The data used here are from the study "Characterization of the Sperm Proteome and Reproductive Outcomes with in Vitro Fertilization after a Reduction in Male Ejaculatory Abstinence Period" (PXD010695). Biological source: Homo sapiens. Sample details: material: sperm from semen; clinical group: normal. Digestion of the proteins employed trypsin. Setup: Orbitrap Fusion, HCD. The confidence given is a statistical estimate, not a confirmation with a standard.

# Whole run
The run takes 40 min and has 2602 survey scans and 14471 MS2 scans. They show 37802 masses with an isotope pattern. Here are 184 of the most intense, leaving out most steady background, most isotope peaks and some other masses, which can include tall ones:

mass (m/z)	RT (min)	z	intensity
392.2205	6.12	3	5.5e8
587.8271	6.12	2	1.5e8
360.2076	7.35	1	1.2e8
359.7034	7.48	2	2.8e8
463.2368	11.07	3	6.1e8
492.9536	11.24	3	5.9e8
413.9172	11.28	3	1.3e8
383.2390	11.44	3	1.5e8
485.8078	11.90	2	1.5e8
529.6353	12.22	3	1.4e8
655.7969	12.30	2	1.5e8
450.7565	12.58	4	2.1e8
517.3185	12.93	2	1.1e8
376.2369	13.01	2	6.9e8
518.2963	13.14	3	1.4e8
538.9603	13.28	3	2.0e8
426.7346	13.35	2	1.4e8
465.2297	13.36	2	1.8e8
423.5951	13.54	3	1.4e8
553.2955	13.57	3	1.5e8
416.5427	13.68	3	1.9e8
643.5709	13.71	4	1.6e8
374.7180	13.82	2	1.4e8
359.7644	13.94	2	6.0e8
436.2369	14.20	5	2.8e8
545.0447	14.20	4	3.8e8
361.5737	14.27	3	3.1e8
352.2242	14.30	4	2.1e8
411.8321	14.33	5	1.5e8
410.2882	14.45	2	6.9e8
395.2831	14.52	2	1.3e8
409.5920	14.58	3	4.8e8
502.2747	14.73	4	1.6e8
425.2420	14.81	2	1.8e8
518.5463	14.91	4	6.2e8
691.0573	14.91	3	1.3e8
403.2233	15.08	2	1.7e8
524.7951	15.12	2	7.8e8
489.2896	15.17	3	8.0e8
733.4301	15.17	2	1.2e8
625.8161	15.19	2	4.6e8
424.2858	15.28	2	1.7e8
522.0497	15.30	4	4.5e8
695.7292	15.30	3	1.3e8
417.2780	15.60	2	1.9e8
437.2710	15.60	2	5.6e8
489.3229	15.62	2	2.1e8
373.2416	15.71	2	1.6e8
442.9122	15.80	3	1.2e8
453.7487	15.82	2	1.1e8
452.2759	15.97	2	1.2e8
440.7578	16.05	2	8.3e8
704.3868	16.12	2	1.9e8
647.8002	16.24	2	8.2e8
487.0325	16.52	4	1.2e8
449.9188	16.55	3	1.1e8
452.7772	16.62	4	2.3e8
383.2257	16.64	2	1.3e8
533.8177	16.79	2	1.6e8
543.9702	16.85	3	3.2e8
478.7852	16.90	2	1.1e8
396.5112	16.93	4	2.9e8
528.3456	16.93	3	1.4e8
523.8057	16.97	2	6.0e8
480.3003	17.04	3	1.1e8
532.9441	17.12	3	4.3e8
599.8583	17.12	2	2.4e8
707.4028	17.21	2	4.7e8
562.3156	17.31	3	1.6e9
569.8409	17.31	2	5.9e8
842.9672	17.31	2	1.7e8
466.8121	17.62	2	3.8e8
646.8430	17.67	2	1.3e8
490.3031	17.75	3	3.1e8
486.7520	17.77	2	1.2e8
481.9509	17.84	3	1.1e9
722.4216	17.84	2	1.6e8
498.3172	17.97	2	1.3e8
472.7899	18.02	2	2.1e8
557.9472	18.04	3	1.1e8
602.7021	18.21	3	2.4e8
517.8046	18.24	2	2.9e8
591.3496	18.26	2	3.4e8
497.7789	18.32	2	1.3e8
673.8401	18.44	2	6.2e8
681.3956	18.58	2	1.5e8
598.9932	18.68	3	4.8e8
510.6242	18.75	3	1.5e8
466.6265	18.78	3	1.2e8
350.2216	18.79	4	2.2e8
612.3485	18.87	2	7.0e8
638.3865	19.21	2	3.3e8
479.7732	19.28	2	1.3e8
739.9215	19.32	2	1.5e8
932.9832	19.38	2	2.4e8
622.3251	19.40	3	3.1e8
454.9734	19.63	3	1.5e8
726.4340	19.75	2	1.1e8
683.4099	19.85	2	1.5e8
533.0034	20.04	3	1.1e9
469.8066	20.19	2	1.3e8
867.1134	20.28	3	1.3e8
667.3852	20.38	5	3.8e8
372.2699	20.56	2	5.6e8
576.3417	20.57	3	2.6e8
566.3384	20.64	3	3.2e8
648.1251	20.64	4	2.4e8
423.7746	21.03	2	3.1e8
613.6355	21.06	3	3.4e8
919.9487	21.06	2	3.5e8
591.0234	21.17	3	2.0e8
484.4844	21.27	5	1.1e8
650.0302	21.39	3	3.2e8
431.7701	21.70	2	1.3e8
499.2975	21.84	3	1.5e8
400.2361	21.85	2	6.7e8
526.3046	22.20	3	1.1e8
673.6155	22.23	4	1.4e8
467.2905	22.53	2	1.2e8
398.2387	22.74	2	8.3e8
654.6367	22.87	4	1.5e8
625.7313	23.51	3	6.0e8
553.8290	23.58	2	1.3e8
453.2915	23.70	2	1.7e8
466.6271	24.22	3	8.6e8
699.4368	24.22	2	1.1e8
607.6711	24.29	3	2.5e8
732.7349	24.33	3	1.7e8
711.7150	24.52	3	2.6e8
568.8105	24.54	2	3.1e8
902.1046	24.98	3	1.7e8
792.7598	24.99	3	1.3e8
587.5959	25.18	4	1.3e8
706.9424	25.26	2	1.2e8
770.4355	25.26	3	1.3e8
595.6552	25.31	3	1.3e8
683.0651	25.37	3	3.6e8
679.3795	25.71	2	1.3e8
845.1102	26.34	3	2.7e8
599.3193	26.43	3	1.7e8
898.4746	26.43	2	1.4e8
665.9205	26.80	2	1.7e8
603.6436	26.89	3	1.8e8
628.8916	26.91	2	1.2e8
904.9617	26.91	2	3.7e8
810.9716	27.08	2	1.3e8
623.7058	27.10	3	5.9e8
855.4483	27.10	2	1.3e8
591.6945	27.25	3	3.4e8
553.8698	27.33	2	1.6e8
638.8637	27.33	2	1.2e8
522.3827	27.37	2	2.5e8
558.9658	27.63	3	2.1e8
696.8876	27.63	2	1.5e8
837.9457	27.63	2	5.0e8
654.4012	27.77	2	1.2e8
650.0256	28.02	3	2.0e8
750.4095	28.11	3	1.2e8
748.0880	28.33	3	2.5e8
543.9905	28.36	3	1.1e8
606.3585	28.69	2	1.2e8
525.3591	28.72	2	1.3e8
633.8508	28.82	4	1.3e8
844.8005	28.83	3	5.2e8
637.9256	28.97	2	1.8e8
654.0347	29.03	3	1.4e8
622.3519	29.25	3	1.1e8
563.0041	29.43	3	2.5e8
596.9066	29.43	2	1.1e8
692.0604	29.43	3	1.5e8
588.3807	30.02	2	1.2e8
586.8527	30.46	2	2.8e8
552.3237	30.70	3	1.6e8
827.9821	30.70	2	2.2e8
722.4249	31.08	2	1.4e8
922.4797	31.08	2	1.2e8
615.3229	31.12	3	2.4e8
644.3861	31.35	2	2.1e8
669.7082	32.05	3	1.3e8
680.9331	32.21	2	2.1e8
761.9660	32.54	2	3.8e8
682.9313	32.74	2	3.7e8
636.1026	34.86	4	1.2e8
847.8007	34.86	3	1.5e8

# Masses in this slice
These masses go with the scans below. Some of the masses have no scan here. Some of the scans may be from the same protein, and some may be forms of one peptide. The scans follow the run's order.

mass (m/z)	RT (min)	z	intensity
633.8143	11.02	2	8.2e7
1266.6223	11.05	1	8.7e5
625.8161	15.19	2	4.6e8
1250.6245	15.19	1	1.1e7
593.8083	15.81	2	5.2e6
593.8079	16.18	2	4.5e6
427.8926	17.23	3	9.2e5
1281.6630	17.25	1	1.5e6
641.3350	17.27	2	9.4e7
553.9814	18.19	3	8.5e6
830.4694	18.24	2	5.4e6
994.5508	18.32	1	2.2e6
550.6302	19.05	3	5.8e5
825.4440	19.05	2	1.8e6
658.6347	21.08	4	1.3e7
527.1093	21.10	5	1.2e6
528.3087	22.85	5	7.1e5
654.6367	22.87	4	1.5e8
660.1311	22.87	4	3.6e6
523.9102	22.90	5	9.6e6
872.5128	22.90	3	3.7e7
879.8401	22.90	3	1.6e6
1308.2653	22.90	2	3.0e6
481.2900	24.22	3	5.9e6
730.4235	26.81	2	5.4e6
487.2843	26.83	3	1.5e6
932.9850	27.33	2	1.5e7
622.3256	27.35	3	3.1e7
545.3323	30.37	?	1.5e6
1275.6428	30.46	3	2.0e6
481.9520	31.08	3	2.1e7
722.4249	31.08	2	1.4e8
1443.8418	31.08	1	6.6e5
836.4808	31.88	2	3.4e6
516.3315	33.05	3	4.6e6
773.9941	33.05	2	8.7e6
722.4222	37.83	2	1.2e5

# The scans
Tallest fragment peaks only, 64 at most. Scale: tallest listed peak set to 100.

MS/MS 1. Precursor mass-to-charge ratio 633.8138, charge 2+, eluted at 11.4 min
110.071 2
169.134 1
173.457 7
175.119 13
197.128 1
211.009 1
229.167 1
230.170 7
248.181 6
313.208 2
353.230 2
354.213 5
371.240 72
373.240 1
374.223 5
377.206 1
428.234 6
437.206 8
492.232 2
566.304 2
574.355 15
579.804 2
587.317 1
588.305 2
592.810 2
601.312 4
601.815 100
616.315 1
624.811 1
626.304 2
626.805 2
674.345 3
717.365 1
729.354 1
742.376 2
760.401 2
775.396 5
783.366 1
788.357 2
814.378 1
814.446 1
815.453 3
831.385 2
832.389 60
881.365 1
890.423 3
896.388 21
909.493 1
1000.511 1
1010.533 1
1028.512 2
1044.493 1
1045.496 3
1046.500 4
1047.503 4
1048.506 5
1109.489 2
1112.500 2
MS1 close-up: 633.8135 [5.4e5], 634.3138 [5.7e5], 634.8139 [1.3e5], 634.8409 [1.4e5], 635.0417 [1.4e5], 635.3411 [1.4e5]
Annotation: y1 at 175.119; y3 at 371.240; y5 at 587.317; y6 at 674.345; y7 at 775.396; y8 at 890.423; b1 at 377.206; b2 at 492.232; b6 at 896.388; y3-H2O at 353.230; y3-NH3 at 354.213; y8-NH3++ at 437.206; b2-CH4SO at 428.234; b4-CH4SO at 616.315; b5-CH4SO at 717.365; b6-CH4SO at 832.389; b8-CH4SO at 1028.512; parent-CH4SO++ at 601.815; parent-H2O++ at 624.811; whole tag at 230.170
Top candidate: [TMT6plex]-M[Oxidation]DTSTDPVR (prob. 99%)
Source protein: A-kinase anchor protein 3 (AKAP3, O75969)

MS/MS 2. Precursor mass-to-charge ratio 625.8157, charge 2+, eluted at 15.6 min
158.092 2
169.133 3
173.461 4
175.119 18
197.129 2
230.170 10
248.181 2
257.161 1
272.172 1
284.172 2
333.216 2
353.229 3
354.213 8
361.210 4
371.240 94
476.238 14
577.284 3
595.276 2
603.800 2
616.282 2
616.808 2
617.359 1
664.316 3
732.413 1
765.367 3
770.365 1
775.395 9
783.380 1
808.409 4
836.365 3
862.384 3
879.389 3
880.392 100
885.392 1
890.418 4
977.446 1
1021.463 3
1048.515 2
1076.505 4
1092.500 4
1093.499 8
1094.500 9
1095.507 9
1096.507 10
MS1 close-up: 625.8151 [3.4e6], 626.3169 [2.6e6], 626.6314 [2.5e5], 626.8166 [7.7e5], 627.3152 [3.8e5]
Against scan 1, this peptide measures about 16.00 Da lighter. The peaks in common include scan 1's y1, y3, y7 and y8. Shifted by that mass: that scan's b1 to 361.210, b2 to 476.238, b6 to 880.392.
Annotation: y1 at 175.119; y3 at 371.240; y7 at 775.395; y8 at 890.418; b1 at 361.210; b2 at 476.238; b3 at 577.284; b4 at 664.316; b5 at 765.367; b6 at 880.392; b7 at 977.446; b8 at 1076.505; y1-NH3 at 158.092; y2-NH3 at 257.161; y3-H2O at 353.229; y3-NH3 at 354.213; b6-H2O at 862.384; a1 at 333.216; a8 at 1048.515; parent-H2O++ at 616.808; internal-PV-CO at 169.133; internal-PV at 197.129; whole tag at 230.170
Top candidate: [TMT6plex]-MDTSTDPVR (prob. 99%)
Source protein: A-kinase anchor protein 3 (AKAP3, O75969)

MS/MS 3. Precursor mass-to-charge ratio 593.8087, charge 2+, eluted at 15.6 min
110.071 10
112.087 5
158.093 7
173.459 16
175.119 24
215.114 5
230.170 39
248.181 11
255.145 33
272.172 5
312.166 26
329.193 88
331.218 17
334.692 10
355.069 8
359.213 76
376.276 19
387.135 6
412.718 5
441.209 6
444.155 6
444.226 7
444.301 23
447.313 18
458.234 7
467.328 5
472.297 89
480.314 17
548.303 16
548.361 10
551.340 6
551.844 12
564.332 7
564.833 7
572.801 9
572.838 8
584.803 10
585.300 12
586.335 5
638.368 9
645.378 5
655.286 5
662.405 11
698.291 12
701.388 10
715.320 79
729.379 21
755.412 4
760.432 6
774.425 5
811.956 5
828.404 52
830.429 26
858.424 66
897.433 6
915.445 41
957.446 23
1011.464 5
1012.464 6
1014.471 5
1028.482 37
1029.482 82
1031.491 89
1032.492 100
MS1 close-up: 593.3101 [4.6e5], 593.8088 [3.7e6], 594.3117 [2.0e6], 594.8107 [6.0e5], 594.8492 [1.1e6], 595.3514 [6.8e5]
Annotation: y1 at 175.119; y2 at 272.172; y3 at 329.193; y4 at 458.234; y6 at 715.320; y7 at 828.404; b1 at 359.213; b2 at 472.297; b4 at 729.379; b5 at 858.424; b6 at 915.445; y1-NH3 at 158.093; y2-NH3 at 255.145; y3-NH3 at 312.166; y4-NH3 at 441.209; y6-NH3 at 698.291; b3-H2O at 551.340; b6-H2O at 897.433; a1 at 331.218; a2 at 444.301; a4 at 701.388; a5 at 830.429; parent-H2O++ at 584.803; parent-NH3++ at 585.300; internal-PC[Carbamidomethyl]Q[Deamidated] at 387.135; internal-PC[Carbamidomethyl]Q[Deamidated]G at 444.155; immonium R-NH3 at 112.087; whole tag at 230.170
Top candidate: [TMT6plex]-EIPC[Carbamidomethyl]Q[Deamidated]GPR (prob. 99%)
Source protein: A-kinase anchor protein 3 (AKAP3, O75969)

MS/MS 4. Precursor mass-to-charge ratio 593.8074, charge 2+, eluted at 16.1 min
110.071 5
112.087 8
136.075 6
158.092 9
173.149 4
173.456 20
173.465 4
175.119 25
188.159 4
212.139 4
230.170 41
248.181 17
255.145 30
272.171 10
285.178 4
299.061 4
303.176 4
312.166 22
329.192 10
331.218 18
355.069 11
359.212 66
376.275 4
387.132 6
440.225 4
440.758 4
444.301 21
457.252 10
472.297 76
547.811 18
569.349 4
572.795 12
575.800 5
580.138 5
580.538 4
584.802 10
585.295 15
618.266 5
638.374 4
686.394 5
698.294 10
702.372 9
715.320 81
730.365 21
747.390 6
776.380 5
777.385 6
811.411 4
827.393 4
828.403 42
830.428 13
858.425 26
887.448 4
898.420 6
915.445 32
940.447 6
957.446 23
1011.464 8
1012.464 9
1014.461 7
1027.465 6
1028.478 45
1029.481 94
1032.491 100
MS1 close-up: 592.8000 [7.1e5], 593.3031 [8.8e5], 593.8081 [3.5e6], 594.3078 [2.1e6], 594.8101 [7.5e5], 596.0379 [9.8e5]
Same precursor as scan 3. The peaks in common include that scan's b2, b5, b6, y1, y2, y3, y6 and y7.
Annotation: y1 at 175.119; y2 at 272.171; y3 at 329.192; y5 at 618.266; y6 at 715.320; y7 at 828.403; b1 at 359.212; b2 at 472.297; b3 at 569.349; b5 at 858.425; b6 at 915.445; y1-NH3 at 158.092; y2-NH3 at 255.145; y3-NH3 at 312.166; y4-H2O at 440.225; y6-NH3 at 698.294; b6-NH3 at 898.420; a1 at 331.218; a2 at 444.301; a5 at 830.428; a6 at 887.448; parent-H2O++ at 584.802; parent-NH3++ at 585.295; internal-PC[Carbamidomethyl]Q[Deamidated] at 387.132; immonium R-NH3 at 112.087; whole tag at 230.170
Top candidate: [TMT6plex]-EIPC[Carbamidomethyl]Q[Deamidated]GPR (prob. 95%)
Source protein: A-kinase anchor protein 3 (AKAP3, O75969)

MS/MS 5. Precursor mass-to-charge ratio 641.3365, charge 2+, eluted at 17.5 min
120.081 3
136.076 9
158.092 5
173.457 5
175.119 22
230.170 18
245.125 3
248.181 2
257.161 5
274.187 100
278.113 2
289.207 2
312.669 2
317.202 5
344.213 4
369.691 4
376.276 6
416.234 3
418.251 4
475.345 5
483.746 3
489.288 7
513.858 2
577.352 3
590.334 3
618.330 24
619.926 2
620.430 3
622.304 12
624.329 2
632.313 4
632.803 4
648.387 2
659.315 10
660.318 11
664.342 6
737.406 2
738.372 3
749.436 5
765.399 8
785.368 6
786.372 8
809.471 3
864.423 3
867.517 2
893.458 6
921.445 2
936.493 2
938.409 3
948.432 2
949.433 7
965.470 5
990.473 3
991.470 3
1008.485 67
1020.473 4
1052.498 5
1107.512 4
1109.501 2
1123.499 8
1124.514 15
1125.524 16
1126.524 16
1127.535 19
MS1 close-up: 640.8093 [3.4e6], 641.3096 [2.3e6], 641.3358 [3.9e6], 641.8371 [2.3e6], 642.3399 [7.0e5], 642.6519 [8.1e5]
Annotation: y1 at 175.119; y2 at 274.187; y5 at 664.342; y7 at 864.423; y8 at 965.470; b1 at 317.202; b2 at 418.251; b3 at 489.288; b4 at 618.330; b5 at 765.399; b6 at 893.458; b7 at 1008.485; y1-NH3 at 158.092; y2-NH3 at 257.161; b7-H2O at 990.473; a1 at 289.207; a4 at 590.334; a5 at 737.406; immonium F at 120.081; whole tag at 230.170; b7-H2O M+1 at 991.470
Top candidate: [TMT6plex]-STAEFQDVR (prob. 99%)
Source protein: A-kinase anchor protein 3 (AKAP3, O75969)
Probably co-isolated: [TMT6plex]-NYDYYASR, 2+, precursor 640.81. Ions: b3 at 622.304; y5 at 659.315; b4 at 785.368; b5 at 948.432

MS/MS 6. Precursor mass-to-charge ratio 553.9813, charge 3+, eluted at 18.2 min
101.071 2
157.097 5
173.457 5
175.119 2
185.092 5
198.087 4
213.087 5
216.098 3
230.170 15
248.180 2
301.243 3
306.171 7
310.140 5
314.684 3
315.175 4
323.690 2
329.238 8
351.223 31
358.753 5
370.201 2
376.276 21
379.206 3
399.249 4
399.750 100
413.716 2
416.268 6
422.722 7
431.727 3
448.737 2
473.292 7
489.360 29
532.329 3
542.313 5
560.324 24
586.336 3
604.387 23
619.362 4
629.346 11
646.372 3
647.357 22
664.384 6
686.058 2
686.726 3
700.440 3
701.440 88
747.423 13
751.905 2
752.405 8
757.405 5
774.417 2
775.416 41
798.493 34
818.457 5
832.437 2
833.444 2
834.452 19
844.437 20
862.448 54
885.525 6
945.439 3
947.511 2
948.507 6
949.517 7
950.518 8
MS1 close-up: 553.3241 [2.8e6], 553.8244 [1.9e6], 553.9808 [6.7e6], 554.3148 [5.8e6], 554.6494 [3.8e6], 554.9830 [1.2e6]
Annotation: y1 at 376.276; y2 at 489.360; y3 at 604.387; y4 at 701.440; y4++ at 351.223; y5 at 798.493; y5++ at 399.750; y6 at 885.525; b1 at 329.238; b2 at 416.268; b3 at 473.292; b4 at 560.324; b5 at 647.357; b6 at 775.416; b7 at 862.448; b4-H2O at 542.313; b5-H2O at 629.346; b6-H2O at 757.405; b7-H2O at 844.437; a1 at 301.243; a4 at 532.329; a5 at 619.362; a6 at 747.423; a7 at 834.452; internal-SP-CO at 157.097; internal-SP at 185.092; internal-SQ-H2O at 198.087; internal-PN[Deamidated] at 213.087; internal-SQ at 216.098; internal-PPN[Deamidated] at 310.140; immonium Q at 101.071; whole tag at 230.170
Top candidate: [TMT6plex]-VSGSSQSPPN[Deamidated]LK[TMT6plex] (prob. 99%)
Source protein: A-kinase anchor protein 3 (AKAP3, O75969)

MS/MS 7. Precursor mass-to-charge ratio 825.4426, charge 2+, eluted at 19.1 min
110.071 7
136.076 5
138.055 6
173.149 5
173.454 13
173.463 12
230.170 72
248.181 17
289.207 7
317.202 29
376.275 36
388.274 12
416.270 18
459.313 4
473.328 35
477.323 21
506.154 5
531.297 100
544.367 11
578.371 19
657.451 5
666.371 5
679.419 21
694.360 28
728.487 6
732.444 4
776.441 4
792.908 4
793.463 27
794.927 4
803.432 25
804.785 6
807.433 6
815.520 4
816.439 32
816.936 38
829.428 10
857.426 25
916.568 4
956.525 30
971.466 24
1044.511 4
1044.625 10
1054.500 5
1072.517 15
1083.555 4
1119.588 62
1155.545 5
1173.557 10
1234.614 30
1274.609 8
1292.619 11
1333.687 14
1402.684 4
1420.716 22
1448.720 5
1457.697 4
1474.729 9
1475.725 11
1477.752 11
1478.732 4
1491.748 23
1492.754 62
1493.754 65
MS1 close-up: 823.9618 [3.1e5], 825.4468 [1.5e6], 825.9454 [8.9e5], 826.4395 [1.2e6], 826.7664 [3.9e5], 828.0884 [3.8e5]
Annotation: y1 at 376.275; y2 at 477.323; y3 at 578.371; y4 at 679.419; y5 at 793.463; y6 at 956.525; y7 at 1119.588; y8 at 1234.614; y9 at 1333.687; b1 at 317.202; b2 at 416.270; b3 at 531.297; b4 at 694.360; b5 at 857.426; b6 at 971.466; b7 at 1072.517; b8 at 1173.557; b9 at 1274.609; y2-H2O at 459.313; y5-NH3 at 776.441; b7-H2O at 1054.500; b8-H2O at 1155.545; a1 at 289.207; a2 at 388.274; a5 at 829.428; parent-H2O++ at 816.439; parent-NH3++ at 816.936; immonium Y at 136.076; whole tag at 230.170
Top candidate: [TMT6plex]-SVDYYNTTTK[TMT6plex] (prob. 99%)
Source protein: A-kinase anchor protein 3 (AKAP3, O75969)

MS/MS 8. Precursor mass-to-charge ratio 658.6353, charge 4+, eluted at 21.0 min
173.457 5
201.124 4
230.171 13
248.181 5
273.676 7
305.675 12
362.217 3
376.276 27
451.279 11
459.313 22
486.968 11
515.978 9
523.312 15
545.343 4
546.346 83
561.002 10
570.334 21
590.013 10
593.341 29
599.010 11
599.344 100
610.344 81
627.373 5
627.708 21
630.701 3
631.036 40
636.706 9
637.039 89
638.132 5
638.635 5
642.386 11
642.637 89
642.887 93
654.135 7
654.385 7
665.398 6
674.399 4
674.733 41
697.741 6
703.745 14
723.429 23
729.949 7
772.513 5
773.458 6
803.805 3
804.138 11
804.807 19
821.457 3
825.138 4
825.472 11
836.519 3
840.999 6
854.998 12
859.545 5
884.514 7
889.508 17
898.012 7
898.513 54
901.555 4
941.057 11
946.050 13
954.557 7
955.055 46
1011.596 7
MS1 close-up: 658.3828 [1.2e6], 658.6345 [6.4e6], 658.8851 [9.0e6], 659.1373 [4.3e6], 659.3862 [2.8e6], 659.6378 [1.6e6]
Annotation: y1 at 376.276; y2 at 523.312; y3 at 610.344; y3++ at 305.675; y4 at 723.429; y4++ at 362.217; y5 at 836.519; b4 at 901.555; b4++ at 451.279; b7++ at 729.949; b7+++ at 486.968; b8++ at 773.458; b8+++ at 515.978; b9++ at 854.998; b9+++ at 570.334; b10++ at 898.513; b10+++ at 599.344; b11++ at 955.055; b11+++ at 637.039; b12++ at 1011.596; b12+++ at 674.733; b13+++ at 703.745; y2-CH4SO at 459.313; y3-CH4SO at 546.346; y3-CH4SO++ at 273.676; y5-CH4SO at 772.513; y6-CH4SO at 859.545; b10-H2O++ at 889.508; b11-H2O++ at 946.050; parent-CH4SO++++ at 642.637; parent-H2O++++ at 654.135; parent-NH3++++ at 654.385; internal-SL at 201.124; whole tag at 230.171; parent-CH4SO++++ M+1 at 642.887
Top candidate: [TMT6plex]-K[TMT6plex]AQDK[TMT6plex]AESYSLISM[Oxidation]K[TMT6plex] (prob. 99%)
Source protein: A-kinase anchor protein 3 (AKAP3, O75969)

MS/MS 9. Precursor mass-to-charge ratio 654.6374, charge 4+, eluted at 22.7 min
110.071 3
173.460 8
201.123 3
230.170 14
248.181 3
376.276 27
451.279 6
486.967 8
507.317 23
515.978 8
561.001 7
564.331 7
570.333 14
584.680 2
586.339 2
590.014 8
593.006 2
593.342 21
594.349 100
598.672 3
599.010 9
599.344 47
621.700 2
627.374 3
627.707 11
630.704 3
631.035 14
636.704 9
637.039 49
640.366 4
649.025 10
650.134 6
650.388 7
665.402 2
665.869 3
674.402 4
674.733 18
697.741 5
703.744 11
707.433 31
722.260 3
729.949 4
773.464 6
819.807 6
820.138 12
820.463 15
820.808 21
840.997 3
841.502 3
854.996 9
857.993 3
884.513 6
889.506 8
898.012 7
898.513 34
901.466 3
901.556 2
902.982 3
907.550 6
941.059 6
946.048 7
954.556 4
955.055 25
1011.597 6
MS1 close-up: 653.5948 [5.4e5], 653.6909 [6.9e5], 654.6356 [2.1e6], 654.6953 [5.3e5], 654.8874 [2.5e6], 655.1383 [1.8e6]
Relative to scan 8, the neutral mass is about 15.99 Da lighter. Shared peaks include scan 8's b10++, b10+++, b11++, b11+++, b12++, b12+++, b13+++ and y1. Shifted by that mass: that scan's y2 to 507.317, y3 to 594.349, y4 to 707.433.
Annotation: y1 at 376.276; y2 at 507.317; y3 at 594.349; y4 at 707.433; y6 at 907.550; y11++ at 857.993; b4 at 901.556; b4++ at 451.279; b7++ at 729.949; b7+++ at 486.967; b8++ at 773.464; b8+++ at 515.978; b9++ at 854.996; b9+++ at 570.333; b10++ at 898.513; b10+++ at 599.344; b11++ at 955.055; b11+++ at 637.039; b12++ at 1011.597; b12+++ at 674.733; b13+++ at 703.744; b10-H2O++ at 889.506; b11-H2O++ at 946.048; parent-H2O++++ at 650.134; internal-SL at 201.123; whole tag at 230.170; parent-H2O++++ M+1 at 650.388
Top candidate: [TMT6plex]-K[TMT6plex]AQDK[TMT6plex]AESYSLISMK[TMT6plex] (prob. 99%)
Source protein: A-kinase anchor protein 3 (AKAP3, O75969)

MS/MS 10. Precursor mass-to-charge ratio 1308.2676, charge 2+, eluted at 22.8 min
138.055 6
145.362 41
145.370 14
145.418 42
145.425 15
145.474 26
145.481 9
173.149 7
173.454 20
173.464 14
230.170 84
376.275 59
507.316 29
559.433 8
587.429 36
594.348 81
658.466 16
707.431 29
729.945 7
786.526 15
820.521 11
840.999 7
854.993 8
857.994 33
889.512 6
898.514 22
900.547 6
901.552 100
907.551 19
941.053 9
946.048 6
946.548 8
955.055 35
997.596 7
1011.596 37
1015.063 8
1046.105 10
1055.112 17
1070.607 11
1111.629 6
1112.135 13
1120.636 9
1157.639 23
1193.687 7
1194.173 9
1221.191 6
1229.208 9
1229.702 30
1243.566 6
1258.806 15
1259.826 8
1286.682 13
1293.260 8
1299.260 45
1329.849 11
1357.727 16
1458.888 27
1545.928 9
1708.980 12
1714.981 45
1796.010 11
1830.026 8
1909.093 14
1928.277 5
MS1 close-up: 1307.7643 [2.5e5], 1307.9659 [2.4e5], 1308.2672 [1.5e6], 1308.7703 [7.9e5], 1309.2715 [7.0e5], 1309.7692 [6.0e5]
The same neutral mass as scan 9, in a different charge state and at about the same time. Recurring here: scan 9's b11++, b12++, y1, y2, y3, y4, y6 and y11++.
Annotation: y1 at 376.275; y2 at 507.316; y3 at 594.348; y4 at 707.431; y5 at 820.521; y6 at 907.551; y7 at 1070.607; y8 at 1157.639; y9 at 1286.682; y10 at 1357.727; y11 at 1714.981; y11++ at 857.994; y12 at 1830.026; y14++ at 1015.063; b1 at 587.429; b2 at 658.466; b3 at 786.526; b4 at 901.552; b5 at 1258.806; b6 at 1329.849; b7 at 1458.888; b7++ at 729.945; b8 at 1545.928; b9 at 1708.980; b9++ at 854.993; b10 at 1796.010; b10++ at 898.514; b11 at 1909.093; b11++ at 955.055; b12++ at 1011.596; b13++ at 1055.112; b14++ at 1120.636; b10-H2O++ at 889.512; b11-H2O++ at 946.048; b11-NH3++ at 946.548; b13-H2O++ at 1046.105; b14-H2O++ at 1111.629; b14-NH3++ at 1112.135; a1 at 559.433; parent-H2O++ at 1299.260; whole tag at 230.170
Top candidate: [TMT6plex]-K[TMT6plex]AQDK[TMT6plex]AESYSLISMK[TMT6plex] (prob. 99%)
Source protein: A-kinase anchor protein 3 (AKAP3, O75969)

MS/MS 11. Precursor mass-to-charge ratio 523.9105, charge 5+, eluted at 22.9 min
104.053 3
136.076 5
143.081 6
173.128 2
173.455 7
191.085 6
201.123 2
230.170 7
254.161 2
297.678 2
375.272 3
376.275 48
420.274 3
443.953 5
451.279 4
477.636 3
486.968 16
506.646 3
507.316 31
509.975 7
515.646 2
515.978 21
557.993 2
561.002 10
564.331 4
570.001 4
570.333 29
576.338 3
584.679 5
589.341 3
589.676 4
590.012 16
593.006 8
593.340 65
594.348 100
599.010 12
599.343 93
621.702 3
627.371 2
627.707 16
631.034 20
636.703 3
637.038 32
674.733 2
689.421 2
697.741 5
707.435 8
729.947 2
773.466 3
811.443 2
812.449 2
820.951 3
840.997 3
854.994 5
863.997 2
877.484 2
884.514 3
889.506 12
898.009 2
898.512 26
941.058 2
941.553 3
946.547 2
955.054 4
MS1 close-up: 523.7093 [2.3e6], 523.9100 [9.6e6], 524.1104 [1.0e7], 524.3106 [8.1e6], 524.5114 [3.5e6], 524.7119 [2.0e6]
Same neutral mass as scan 9, at another charge and at about the same time. The peaks in common include scan 9's b10+++, b11++, b11+++, b12+++, y1, y2, y3 and y4.
Annotation: y1 at 376.275; y2 at 507.316; y2++ at 254.161; y3 at 594.348; y3++ at 297.678; y4 at 707.435; b4++ at 451.279; b5+++ at 420.274; b6+++ at 443.953; b7++ at 729.947; b7+++ at 486.968; b8++ at 773.466; b8+++ at 515.978; b9++ at 854.994; b9+++ at 570.333; b10++ at 898.512; b10+++ at 599.343; b11++ at 955.054; b11+++ at 637.038; b12+++ at 674.733; y3-H2O at 576.338; y4-H2O at 689.421; b10-H2O++ at 889.506; b11-NH3++ at 946.547; internal-SL-CO at 173.128; internal-SL at 201.123; immonium M at 104.053; immonium Y at 136.076; whole tag at 230.170
Top candidate: [TMT6plex]-K[TMT6plex]AQDK[TMT6plex]AESYSLISMK[TMT6plex] (prob. 99%)
Source protein: A-kinase anchor protein 3 (AKAP3, O75969)

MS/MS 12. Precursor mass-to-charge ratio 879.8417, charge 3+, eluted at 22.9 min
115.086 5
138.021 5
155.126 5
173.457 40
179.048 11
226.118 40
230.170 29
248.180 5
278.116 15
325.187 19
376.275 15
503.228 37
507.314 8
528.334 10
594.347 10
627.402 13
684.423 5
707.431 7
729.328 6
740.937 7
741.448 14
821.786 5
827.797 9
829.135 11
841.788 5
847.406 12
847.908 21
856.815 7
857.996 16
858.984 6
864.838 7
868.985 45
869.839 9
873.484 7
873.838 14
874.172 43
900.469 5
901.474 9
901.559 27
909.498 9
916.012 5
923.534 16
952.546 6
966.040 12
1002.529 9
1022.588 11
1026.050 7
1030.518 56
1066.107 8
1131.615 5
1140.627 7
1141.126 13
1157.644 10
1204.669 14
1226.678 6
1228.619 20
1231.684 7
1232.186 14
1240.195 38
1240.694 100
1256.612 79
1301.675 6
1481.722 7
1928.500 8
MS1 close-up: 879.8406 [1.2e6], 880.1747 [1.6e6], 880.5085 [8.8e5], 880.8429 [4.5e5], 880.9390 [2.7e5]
Against scan 10, this peptide measures about 21.98 Da heavier. The peaks in common include scan 10's b4, y1, y2, y3, y4 and y8. Moved by the same mass, divided by the ion's charge: scan 10's b7++ to 740.937, b10++ to 909.498, b11++ to 966.040, b12++ to 1022.588, b13++ to 1066.107.
Annotation: y1 at 376.275; y2 at 507.314; y3 at 594.347; y4 at 707.431; y8 at 1157.644; y11++ at 868.985; y14++ at 1026.050; b4 at 901.559; b7++ at 740.937; b10++ at 909.498; b11++ at 966.040; b12++ at 1022.588; b13++ at 1066.107; b14++ at 1131.615; y8-NH3 at 1140.627; parent-H2O+++ at 873.838; parent-NH3+++ at 874.172; whole tag at 230.170
Top candidate: [TMT6plex]-K[TMT6plex]AQDK[TMT6plex]AESYSLISMK[TMT6plex], carrying a sodium ion in place of a proton (+21.982 Da) at an undetermined site (prob. 90%)
Source protein: A-kinase anchor protein 3 (AKAP3, O75969)

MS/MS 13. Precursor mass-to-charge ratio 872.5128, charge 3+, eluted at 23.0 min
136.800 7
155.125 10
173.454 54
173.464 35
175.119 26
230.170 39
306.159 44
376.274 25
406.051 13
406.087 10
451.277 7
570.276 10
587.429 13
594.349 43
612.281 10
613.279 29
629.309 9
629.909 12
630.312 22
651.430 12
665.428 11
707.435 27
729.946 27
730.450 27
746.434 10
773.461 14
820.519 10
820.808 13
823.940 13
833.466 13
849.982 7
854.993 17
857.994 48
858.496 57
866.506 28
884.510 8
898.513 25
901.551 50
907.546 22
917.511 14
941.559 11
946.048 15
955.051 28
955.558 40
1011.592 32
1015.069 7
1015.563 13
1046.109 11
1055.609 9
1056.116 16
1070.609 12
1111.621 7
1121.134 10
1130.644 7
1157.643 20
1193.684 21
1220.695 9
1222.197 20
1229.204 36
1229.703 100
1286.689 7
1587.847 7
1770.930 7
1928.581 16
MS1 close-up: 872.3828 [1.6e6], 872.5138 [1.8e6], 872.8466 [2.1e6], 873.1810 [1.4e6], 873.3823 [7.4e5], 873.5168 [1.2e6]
Same neutral mass as scan 11, at another charge and at about the same time. The peaks in common include that scan's b7++, b8++, b9++, b10++, b11++, y1, y3 and y4.
Annotation: y1 at 376.274; y3 at 594.349; y4 at 707.435; y5 at 820.519; y6 at 907.546; y7 at 1070.609; y8 at 1157.643; y9 at 1286.689; y11++ at 857.994; y14++ at 1015.069; b1 at 587.429; b4 at 901.551; b4++ at 451.277; b5++ at 629.909; b6++ at 665.428; b7++ at 729.946; b8++ at 773.461; b9++ at 854.993; b10++ at 898.513; b11++ at 955.051; b12++ at 1011.592; b4-NH3 at 884.510; b11-H2O++ at 946.048; b13-H2O++ at 1046.109; b14-H2O++ at 1111.621; parent-H2O+++ at 866.506; whole tag at 230.170; b7++ M+1 at 730.450; y11++ M+1 at 858.496; b11++ M+1 at 955.558; y14++ M+1 at 1015.563
Top candidate: [TMT6plex]-K[TMT6plex]AQDK[TMT6plex]AESYSLISMK[TMT6plex] (prob. 99%)
Source protein: A-kinase anchor protein 3 (AKAP3, O75969)

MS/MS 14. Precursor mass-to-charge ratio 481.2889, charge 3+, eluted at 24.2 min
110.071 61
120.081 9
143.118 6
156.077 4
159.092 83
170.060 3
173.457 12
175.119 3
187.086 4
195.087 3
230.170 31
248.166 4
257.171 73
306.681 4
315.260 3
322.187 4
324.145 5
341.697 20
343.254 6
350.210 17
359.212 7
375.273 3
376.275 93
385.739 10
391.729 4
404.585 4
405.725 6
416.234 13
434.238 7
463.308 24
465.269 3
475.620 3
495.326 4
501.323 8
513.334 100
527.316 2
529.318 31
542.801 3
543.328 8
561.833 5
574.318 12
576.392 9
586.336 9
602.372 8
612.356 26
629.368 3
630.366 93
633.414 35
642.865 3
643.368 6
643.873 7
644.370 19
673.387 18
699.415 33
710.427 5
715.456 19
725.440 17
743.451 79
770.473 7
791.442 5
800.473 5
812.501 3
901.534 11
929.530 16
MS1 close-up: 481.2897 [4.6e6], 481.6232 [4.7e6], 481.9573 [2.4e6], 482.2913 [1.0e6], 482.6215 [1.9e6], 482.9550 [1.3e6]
Annotation: y1 at 376.275; y2 at 513.334; y2++ at 257.171; y3 at 699.415; y3++ at 350.210; y4 at 812.501; b1 at 359.212; b2 at 416.234; b3 at 529.318; b4 at 630.366; b5 at 743.451; b6 at 929.530; y2-H2O at 495.326; y3-NH3++ at 341.697; b4-H2O at 612.356; b5-H2O at 725.440; a3 at 501.323; a4 at 602.372; a5 at 715.456; a6 at 901.534; parent-NH3+++ at 475.620; internal-WH at 324.145; immonium H at 110.071; immonium W at 159.092; whole tag at 230.170
Top candidate: [TMT6plex]-EGLTLWHK[TMT6plex] (prob. 99%)
Source protein: A-kinase anchor protein 3 (AKAP3, O75969)

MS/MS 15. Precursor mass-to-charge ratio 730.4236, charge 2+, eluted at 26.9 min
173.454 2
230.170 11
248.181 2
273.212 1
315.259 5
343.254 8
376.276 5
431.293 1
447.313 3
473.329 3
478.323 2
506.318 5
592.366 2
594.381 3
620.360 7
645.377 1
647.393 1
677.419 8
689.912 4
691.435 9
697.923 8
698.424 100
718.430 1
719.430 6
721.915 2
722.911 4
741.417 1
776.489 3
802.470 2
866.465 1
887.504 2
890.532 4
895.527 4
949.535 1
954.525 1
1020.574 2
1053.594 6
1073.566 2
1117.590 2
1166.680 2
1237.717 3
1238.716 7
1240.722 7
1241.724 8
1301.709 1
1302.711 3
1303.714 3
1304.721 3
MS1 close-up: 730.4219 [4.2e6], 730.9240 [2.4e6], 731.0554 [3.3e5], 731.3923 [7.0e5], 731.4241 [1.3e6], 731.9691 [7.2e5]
Annotation: y1 at 376.276; y2 at 447.313; y3 at 594.381; y4 at 741.417; y6 at 954.525; y7 at 1117.590; b1 at 343.254; b2 at 506.318; b3 at 620.360; b4 at 719.430; b5 at 866.465; y4-CH4SO at 677.419; y5-CH4SO at 776.489; y6-CH4SO at 890.532; y7-CH4SO at 1053.594; b5-CH4SO at 802.470; b6-CH4SO at 949.535; b7-CH4SO at 1020.574; a1 at 315.259; a2 at 478.323; a3 at 592.366; a4 at 691.435; parent-CH4SO++ at 698.424; parent-NH3++ at 721.915; whole tag at 230.170
Top candidate: [TMT6plex]-LYNVM[Oxidation]FAK[TMT6plex] (prob. 99%)
Source protein: A-kinase anchor protein 3 (AKAP3, O75969)

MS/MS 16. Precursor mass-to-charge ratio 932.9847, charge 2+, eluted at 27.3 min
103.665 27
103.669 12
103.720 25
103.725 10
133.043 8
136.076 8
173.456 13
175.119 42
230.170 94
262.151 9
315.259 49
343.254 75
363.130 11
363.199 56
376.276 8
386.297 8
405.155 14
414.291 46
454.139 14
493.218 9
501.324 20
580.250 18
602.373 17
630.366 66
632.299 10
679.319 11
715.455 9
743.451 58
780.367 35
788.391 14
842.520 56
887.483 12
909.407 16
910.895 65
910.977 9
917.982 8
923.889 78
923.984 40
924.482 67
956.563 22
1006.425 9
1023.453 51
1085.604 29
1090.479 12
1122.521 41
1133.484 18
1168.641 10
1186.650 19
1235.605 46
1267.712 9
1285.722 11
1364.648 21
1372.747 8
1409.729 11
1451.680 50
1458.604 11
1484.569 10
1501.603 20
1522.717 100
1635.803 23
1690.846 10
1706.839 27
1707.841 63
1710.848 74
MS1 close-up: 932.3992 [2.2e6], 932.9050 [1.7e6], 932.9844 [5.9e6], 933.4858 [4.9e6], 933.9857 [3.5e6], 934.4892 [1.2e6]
Annotation: y1 at 175.119; y2 at 262.151; y4 at 493.218; y5 at 580.250; y6 at 679.319; y7 at 780.367; y8 at 909.407; y9 at 1023.453; y10 at 1122.521; y11 at 1235.605; y12 at 1364.648; y13 at 1451.680; y14 at 1522.717; b1 at 343.254; b2 at 414.291; b3 at 501.324; b4 at 630.366; b5 at 743.451; b6 at 842.520; b7 at 956.563; b8 at 1085.604; b9 at 1186.650; b10 at 1285.722; b11 at 1372.747; b14 at 1690.846; y3-NH3 at 405.155; y9-NH3 at 1006.425; b9-H2O at 1168.641; b10-H2O at 1267.712; a1 at 315.259; a2 at 386.297; a4 at 602.373; a5 at 715.455; parent-H2O++ at 923.984; immonium C(cam) at 133.043; whole tag at 230.170; parent-H2O++ M+1 at 924.482
Top candidate: [TMT6plex]-IASELVNETVSAC[Carbamidomethyl]SR (prob. 99%)
Source protein: A-kinase anchor protein 3 (AKAP3, O75969)

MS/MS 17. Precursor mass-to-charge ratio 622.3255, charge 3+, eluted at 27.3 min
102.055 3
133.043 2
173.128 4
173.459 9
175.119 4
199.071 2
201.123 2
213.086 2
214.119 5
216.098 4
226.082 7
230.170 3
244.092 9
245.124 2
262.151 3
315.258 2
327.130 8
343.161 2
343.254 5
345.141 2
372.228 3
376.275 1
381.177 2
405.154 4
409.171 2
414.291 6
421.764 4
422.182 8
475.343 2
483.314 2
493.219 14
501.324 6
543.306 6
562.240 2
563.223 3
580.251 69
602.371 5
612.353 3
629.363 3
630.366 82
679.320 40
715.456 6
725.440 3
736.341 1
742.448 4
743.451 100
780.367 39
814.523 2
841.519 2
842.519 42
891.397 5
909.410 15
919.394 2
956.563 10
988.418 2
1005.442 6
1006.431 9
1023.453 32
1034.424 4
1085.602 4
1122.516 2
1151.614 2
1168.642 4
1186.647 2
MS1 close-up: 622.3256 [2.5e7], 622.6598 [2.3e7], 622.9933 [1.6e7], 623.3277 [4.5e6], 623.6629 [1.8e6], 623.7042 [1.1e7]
The same neutral mass as scan 16, in a different charge state and at about the same time. Recurring here: that scan's y2, y4, y5, y6, y7, y8, y9 and y10.
Annotation: y1 at 175.119; y2 at 262.151; y3 at 422.182; y4 at 493.219; y5 at 580.251; y6 at 679.320; y7 at 780.367; y8 at 909.410; y9 at 1023.453; y10 at 1122.516; b1 at 343.254; b2 at 414.291; b3 at 501.324; b4 at 630.366; b5 at 743.451; b6 at 842.519; b7 at 956.563; b8 at 1085.602; b9 at 1186.647; y2-NH3 at 245.124; y3-NH3 at 405.154; y5-H2O at 562.240; y5-NH3 at 563.223; y8-H2O at 891.397; y9-H2O at 1005.442; y9-NH3 at 1006.431; b3-H2O at 483.314; b4-H2O at 612.353; b5-H2O at 725.440; b9-H2O at 1168.642; a1 at 315.258; a4 at 602.371; a5 at 715.456; a6 at 814.523; internal-TV-CO at 173.128; internal-TV at 201.123; internal-VN at 214.119; internal-NE-CO at 216.098; internal-NE-H2O at 226.082; internal-NE at 244.092; internal-NET-H2O at 327.130; internal-VNE at 343.161; internal-NET at 345.141; immonium E at 102.055; immonium C(cam) at 133.043; whole tag at 230.170
Top candidate: [TMT6plex]-IASELVNETVSAC[Carbamidomethyl]SR (prob. 99%)
Source protein: A-kinase anchor protein 3 (AKAP3, O75969)

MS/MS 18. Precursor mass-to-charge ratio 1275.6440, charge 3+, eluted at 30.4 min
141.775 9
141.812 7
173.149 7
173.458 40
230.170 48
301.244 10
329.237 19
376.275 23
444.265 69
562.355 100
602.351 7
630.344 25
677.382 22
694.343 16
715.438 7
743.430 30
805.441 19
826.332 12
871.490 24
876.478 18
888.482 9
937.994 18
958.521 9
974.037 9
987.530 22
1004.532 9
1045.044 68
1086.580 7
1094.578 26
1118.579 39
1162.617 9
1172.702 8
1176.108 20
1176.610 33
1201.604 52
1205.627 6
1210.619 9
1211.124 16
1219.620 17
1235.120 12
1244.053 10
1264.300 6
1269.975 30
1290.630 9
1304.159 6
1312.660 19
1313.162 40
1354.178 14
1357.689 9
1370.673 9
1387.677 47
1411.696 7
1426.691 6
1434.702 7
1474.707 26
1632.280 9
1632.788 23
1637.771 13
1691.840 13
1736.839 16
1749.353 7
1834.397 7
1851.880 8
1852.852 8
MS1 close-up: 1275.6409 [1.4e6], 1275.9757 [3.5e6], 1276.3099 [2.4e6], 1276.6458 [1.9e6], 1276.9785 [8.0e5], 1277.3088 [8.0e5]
Annotation: y1 at 376.275; y2 at 562.355; y3 at 677.382; y4 at 805.441; y5 at 876.478; y6 at 1004.532; y7 at 1118.579; y9 at 1290.630; y10 at 1387.677; y10++ at 694.343; y11 at 1474.707; y12 at 1637.771; y13 at 1736.839; y14 at 1851.880; y19++ at 1312.660; b1 at 329.237; b2 at 444.265; b3 at 630.344; b4 at 743.430; b5 at 871.490; b6 at 958.521; b7 at 1086.580; b8 at 1201.604; b10 at 1357.689; b12++ at 937.994; b13++ at 987.530; b14++ at 1045.044; b15++ at 1094.578; b16++ at 1176.108; b17++ at 1219.620; b20++ at 1354.178; b25++ at 1632.280; y19-NH3++ at 1304.159; b17-H2O++ at 1210.619; a1 at 301.244; a3 at 602.351; a4 at 715.438; parent-NH3+++ at 1269.975; whole tag at 230.170; b16++ M+1 at 1176.610; b17-H2O++ M+1 at 1211.124; y19++ M+1 at 1313.162; b25++ M+1 at 1632.788
Top candidate: [TMT6plex]-VDWLQSQN[Deamidated]GVC[Carbamidomethyl]K[TMT6plex]VDVYSPGDNQAQDWK[TMT6plex] (prob. 99%)
Source protein: A-kinase anchor protein 3 (AKAP3, O75969)

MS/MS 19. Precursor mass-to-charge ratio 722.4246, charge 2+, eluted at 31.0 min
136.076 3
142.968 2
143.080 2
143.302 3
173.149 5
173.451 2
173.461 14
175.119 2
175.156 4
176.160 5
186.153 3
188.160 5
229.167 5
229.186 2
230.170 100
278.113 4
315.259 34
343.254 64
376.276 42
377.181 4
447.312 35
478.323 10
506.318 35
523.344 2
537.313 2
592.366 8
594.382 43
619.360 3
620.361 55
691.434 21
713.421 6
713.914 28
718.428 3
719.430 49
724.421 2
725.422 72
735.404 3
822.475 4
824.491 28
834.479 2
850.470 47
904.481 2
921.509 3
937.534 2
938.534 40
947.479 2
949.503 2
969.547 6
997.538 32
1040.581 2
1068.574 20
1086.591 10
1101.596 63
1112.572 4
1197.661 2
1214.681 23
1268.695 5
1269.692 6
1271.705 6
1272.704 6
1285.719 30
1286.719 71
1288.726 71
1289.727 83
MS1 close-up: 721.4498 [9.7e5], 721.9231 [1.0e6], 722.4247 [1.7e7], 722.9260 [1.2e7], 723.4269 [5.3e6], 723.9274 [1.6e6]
Compared with scan 15, the neutral mass is about 16.00 Da lighter. Recurring here: that scan's b1, b2, b3, b4, y1, y2 and y3. Shifted by that mass: scan 15's b5 to 850.470, y4 to 725.422, y6 to 938.534, y7 to 1101.596.
Annotation: y1 at 376.276; y2 at 447.312; y3 at 594.382; y4 at 725.422; y5 at 824.491; y6 at 938.534; y7 at 1101.596; b1 at 343.254; b2 at 506.318; b3 at 620.361; b4 at 719.430; b5 at 850.470; b6 at 997.538; b7 at 1068.574; y6-NH3 at 921.509; a1 at 315.259; a2 at 478.323; a3 at 592.366; a4 at 691.434; a5 at 822.475; a6 at 969.547; a7 at 1040.581; parent-H2O++ at 713.421; parent-NH3++ at 713.914; internal-YN at 278.113; internal-YNV at 377.181; immonium Y at 136.076; whole tag at 230.170
Top candidate: [TMT6plex]-LYNVMFAK[TMT6plex] (prob. 99%)
Source protein: A-kinase anchor protein 3 (AKAP3, O75969)

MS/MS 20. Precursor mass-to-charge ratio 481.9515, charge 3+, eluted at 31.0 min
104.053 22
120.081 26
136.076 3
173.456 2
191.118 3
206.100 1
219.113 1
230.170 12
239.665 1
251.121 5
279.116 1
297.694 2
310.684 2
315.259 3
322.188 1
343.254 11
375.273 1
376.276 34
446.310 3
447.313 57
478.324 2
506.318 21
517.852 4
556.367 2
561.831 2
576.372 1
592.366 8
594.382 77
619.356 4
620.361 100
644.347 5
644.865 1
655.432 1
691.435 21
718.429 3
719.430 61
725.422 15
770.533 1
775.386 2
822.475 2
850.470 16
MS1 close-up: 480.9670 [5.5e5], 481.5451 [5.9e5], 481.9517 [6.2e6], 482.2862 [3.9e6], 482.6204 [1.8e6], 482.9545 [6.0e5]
Same neutral mass as scan 19, in a different charge state and at about the same time. The peaks in common include that scan's b2, b3, b4, b5, y1, y2, y3 and y4.
Annotation: y1 at 376.276; y2 at 447.313; y3 at 594.382; y3++ at 297.694; y4 at 725.422; b1 at 343.254; b2 at 506.318; b3 at 620.361; b4 at 719.430; b5 at 850.470; y3-H2O at 576.372; a1 at 315.259; a2 at 478.324; a3 at 592.366; a4 at 691.435; a5 at 822.475; internal-FA-CO at 191.118; internal-FA at 219.113; internal-MF-CO at 251.121; internal-MF at 279.116; immonium M at 104.053; immonium F at 120.081; immonium Y at 136.076; whole tag at 230.170
Top candidate: [TMT6plex]-LYNVMFAK[TMT6plex] (prob. 99%)
Source protein: A-kinase anchor protein 3 (AKAP3, O75969)

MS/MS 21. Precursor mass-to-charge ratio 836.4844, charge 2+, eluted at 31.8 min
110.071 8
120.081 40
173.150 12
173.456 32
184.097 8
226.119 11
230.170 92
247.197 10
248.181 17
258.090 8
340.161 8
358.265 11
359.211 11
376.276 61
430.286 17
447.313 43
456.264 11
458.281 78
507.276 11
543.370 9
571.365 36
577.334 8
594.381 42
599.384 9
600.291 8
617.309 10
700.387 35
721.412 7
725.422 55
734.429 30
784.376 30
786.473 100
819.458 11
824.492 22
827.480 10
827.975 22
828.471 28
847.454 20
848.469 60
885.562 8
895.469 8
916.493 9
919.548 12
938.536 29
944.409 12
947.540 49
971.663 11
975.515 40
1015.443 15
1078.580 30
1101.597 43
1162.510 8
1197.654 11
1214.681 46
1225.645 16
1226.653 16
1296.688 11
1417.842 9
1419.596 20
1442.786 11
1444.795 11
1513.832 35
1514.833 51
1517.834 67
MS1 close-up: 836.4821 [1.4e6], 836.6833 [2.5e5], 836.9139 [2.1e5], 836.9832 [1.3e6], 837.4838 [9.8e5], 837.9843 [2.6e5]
Relative to scan 19, this peptide measures about 228.12 Da heavier. Recurring here: scan 19's y1, y2, y3, y4, y5, y6 and y7. Shifted by that mass: scan 19's b1 to 571.365 (b2 here), b2 to 734.429 (b3 here), b3 to 848.469 (b4 here), b4 to 947.540 (b5 here), b5 to 1078.580 (b6 here).
Annotation: y1 at 376.276; y2 at 447.313; y3 at 594.381; y4 at 725.422; y5 at 824.492; y6 at 938.536; y7 at 1101.597; y8 at 1214.681; b1 at 458.281; b2 at 571.365; b3 at 734.429; b4 at 848.469; b5 at 947.540; b6 at 1078.580; b7 at 1225.645; b8 at 1296.688; y1-H2O at 358.265; y8-NH3 at 1197.654; a1 at 430.286; a2 at 543.370; a5 at 919.548; parent-H2O++ at 827.480; parent-NH3++ at 827.975; immonium F at 120.081; whole tag at 230.170; parent-NH3++ M+1 at 828.471; b7 M+1 at 1226.653
Top candidate: [TMT6plex]-K[Succinyl]LYNVMFAK[TMT6plex] (prob. 90%)
Source protein: A-kinase anchor protein 3 (AKAP3, O75969)

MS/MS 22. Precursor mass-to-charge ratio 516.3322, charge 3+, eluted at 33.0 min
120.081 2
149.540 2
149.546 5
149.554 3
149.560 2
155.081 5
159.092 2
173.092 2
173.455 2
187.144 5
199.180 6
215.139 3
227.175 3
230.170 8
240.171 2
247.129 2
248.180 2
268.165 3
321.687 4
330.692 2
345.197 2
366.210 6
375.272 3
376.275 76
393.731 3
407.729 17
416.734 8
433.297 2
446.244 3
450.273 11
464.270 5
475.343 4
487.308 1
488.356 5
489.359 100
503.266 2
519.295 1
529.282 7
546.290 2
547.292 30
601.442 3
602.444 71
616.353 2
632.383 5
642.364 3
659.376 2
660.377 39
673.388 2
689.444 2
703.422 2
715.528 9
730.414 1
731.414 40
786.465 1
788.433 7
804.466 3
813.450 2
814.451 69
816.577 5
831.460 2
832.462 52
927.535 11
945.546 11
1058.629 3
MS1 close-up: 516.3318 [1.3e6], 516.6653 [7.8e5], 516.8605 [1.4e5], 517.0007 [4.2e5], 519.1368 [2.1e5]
Annotation: y1 at 376.275; y2 at 489.359; y3 at 602.444; y4 at 715.528; y5 at 816.577; b1 at 345.197; b2 at 446.244; b3 at 547.292; b4 at 660.377; b5 at 731.414; b6 at 832.462; b7 at 945.546; b8 at 1058.629; b3-H2O at 529.282; b4-H2O at 642.364; b6-H2O at 814.451; b7-H2O at 927.535; a3 at 519.295; a4 at 632.383; a5 at 703.422; a6 at 804.466; internal-AT-H2O at 155.081; internal-AT at 173.092; internal-TI-CO at 187.144; internal-IL-CO at 199.180; internal-TI at 215.139; internal-IL at 227.175; whole tag at 230.170
Top candidate: [TMT6plex]-DTTIATILLK[TMT6plex] (prob. 99%)
Source protein: A-kinase anchor protein 3 (AKAP3, O75969)

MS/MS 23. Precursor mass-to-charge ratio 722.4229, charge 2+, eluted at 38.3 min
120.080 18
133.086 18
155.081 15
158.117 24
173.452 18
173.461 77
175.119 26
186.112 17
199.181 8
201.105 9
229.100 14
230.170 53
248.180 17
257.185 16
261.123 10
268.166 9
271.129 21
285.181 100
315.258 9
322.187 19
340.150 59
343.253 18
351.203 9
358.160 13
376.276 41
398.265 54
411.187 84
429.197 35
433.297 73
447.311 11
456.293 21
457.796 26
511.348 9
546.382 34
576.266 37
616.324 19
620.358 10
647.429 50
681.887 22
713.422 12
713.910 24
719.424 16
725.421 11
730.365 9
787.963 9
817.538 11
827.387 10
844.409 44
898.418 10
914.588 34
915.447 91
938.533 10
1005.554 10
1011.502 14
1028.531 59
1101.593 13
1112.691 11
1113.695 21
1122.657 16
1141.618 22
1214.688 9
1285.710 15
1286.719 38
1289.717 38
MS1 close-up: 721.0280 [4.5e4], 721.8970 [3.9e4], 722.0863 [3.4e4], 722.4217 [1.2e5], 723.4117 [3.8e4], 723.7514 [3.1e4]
Same neutral mass as scan 20, in a different charge state, but 7 min later. Recurring here: that scan's b1, b3, b4, y1, y2 and y4.
Annotation: y1 at 376.276; y2 at 447.311; y4 at 725.421; y6 at 938.533; y7 at 1101.593; b1 at 343.253; b3 at 620.358; b4 at 719.424; a1 at 315.258; parent-H2O++ at 713.422; parent-NH3++ at 713.910; immonium F at 120.080; whole tag at 230.170
Top candidate: [TMT6plex]-LYNVMFAK[TMT6plex] (prob. 90%)
Source protein: A-kinase anchor protein 3 (AKAP3, O75969)

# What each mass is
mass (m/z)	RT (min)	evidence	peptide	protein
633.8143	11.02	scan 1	[TMT6plex]-M[Oxidation]DTSTDPVR	AKAP3
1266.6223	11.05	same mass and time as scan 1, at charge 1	[TMT6plex]-M[Oxidation]DTSTDPVR	AKAP3
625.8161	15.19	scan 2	[TMT6plex]-MDTSTDPVR	AKAP3
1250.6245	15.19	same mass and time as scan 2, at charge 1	[TMT6plex]-MDTSTDPVR	AKAP3
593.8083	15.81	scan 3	[TMT6plex]-EIPC[Carbamidomethyl]Q[Deamidated]GPR	AKAP3
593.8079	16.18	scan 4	[TMT6plex]-EIPC[Carbamidomethyl]Q[Deamidated]GPR	AKAP3
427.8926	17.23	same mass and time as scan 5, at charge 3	[TMT6plex]-STAEFQDVR	AKAP3
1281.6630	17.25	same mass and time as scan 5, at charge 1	[TMT6plex]-STAEFQDVR	AKAP3
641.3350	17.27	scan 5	[TMT6plex]-STAEFQDVR	AKAP3
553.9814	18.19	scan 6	[TMT6plex]-VSGSSQSPPN[Deamidated]LK[TMT6plex]	AKAP3
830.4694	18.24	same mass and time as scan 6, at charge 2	[TMT6plex]-VSGSSQSPPN[Deamidated]LK[TMT6plex]	AKAP3
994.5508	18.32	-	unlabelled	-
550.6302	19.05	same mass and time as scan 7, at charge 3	[TMT6plex]-SVDYYNTTTK[TMT6plex]	AKAP3
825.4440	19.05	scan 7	[TMT6plex]-SVDYYNTTTK[TMT6plex]	AKAP3
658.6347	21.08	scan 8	[TMT6plex]-K[TMT6plex]AQDK[TMT6plex]AESYSLISM[Oxidation]K[TMT6plex]	AKAP3
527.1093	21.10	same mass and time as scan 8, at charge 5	[TMT6plex]-K[TMT6plex]AQDK[TMT6plex]AESYSLISM[Oxidation]K[TMT6plex]	AKAP3
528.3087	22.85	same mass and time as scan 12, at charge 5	[TMT6plex]-K[TMT6plex]AQDK[TMT6plex]AESYSLISMK[TMT6plex] plus a sodium ion in place of a proton (+21.982 Da), site not determined	AKAP3
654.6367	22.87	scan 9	[TMT6plex]-K[TMT6plex]AQDK[TMT6plex]AESYSLISMK[TMT6plex]	AKAP3
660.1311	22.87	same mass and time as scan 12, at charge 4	[TMT6plex]-K[TMT6plex]AQDK[TMT6plex]AESYSLISMK[TMT6plex] with a sodium ion in place of a proton (+21.982 Da); the site is not settled	AKAP3
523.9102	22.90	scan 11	[TMT6plex]-K[TMT6plex]AQDK[TMT6plex]AESYSLISMK[TMT6plex]	AKAP3
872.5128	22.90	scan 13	[TMT6plex]-K[TMT6plex]AQDK[TMT6plex]AESYSLISMK[TMT6plex]	AKAP3
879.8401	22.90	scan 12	[TMT6plex]-K[TMT6plex]AQDK[TMT6plex]AESYSLISMK[TMT6plex], carrying a sodium ion in place of a proton (+21.982 Da) at an undetermined site	AKAP3
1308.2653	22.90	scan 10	[TMT6plex]-K[TMT6plex]AQDK[TMT6plex]AESYSLISMK[TMT6plex]	AKAP3
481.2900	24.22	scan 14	[TMT6plex]-EGLTLWHK[TMT6plex]	AKAP3
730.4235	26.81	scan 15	[TMT6plex]-LYNVM[Oxidation]FAK[TMT6plex]	AKAP3
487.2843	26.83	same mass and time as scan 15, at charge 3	[TMT6plex]-LYNVM[Oxidation]FAK[TMT6plex]	AKAP3
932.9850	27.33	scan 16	[TMT6plex]-IASELVNETVSAC[Carbamidomethyl]SR	AKAP3
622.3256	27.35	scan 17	[TMT6plex]-IASELVNETVSAC[Carbamidomethyl]SR	AKAP3
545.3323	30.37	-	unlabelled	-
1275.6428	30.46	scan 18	[TMT6plex]-VDWLQSQN[Deamidated]GVC[Carbamidomethyl]K[TMT6plex]VDVYSPGDNQAQDWK[TMT6plex]	AKAP3
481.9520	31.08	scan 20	[TMT6plex]-LYNVMFAK[TMT6plex]	AKAP3
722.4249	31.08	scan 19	[TMT6plex]-LYNVMFAK[TMT6plex]	AKAP3
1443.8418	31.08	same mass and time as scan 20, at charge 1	[TMT6plex]-LYNVMFAK[TMT6plex]	AKAP3
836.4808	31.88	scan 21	[TMT6plex]-K[Succinyl]LYNVMFAK[TMT6plex]	AKAP3
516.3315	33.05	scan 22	[TMT6plex]-DTTIATILLK[TMT6plex]	AKAP3
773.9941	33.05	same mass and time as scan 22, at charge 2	[TMT6plex]-DTTIATILLK[TMT6plex]	AKAP3
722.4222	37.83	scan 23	[TMT6plex]-LYNVMFAK[TMT6plex]	AKAP3

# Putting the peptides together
- Scans 1, 2, 3, 4, 5, 6, 7, 8, 9, 10, 11, 12, 13, 14, 15, 16, 17, 18, 19, 20, 21, 22 and 23: 12 peptides of A-kinase anchor protein 3 (AKAP3, O75969). These scans cover residues 5-40, 52-60, 82-91, 105-112, 174-188, 202-213, 310-319, 380-388, 396-410 and 456-463 of its 853 residues.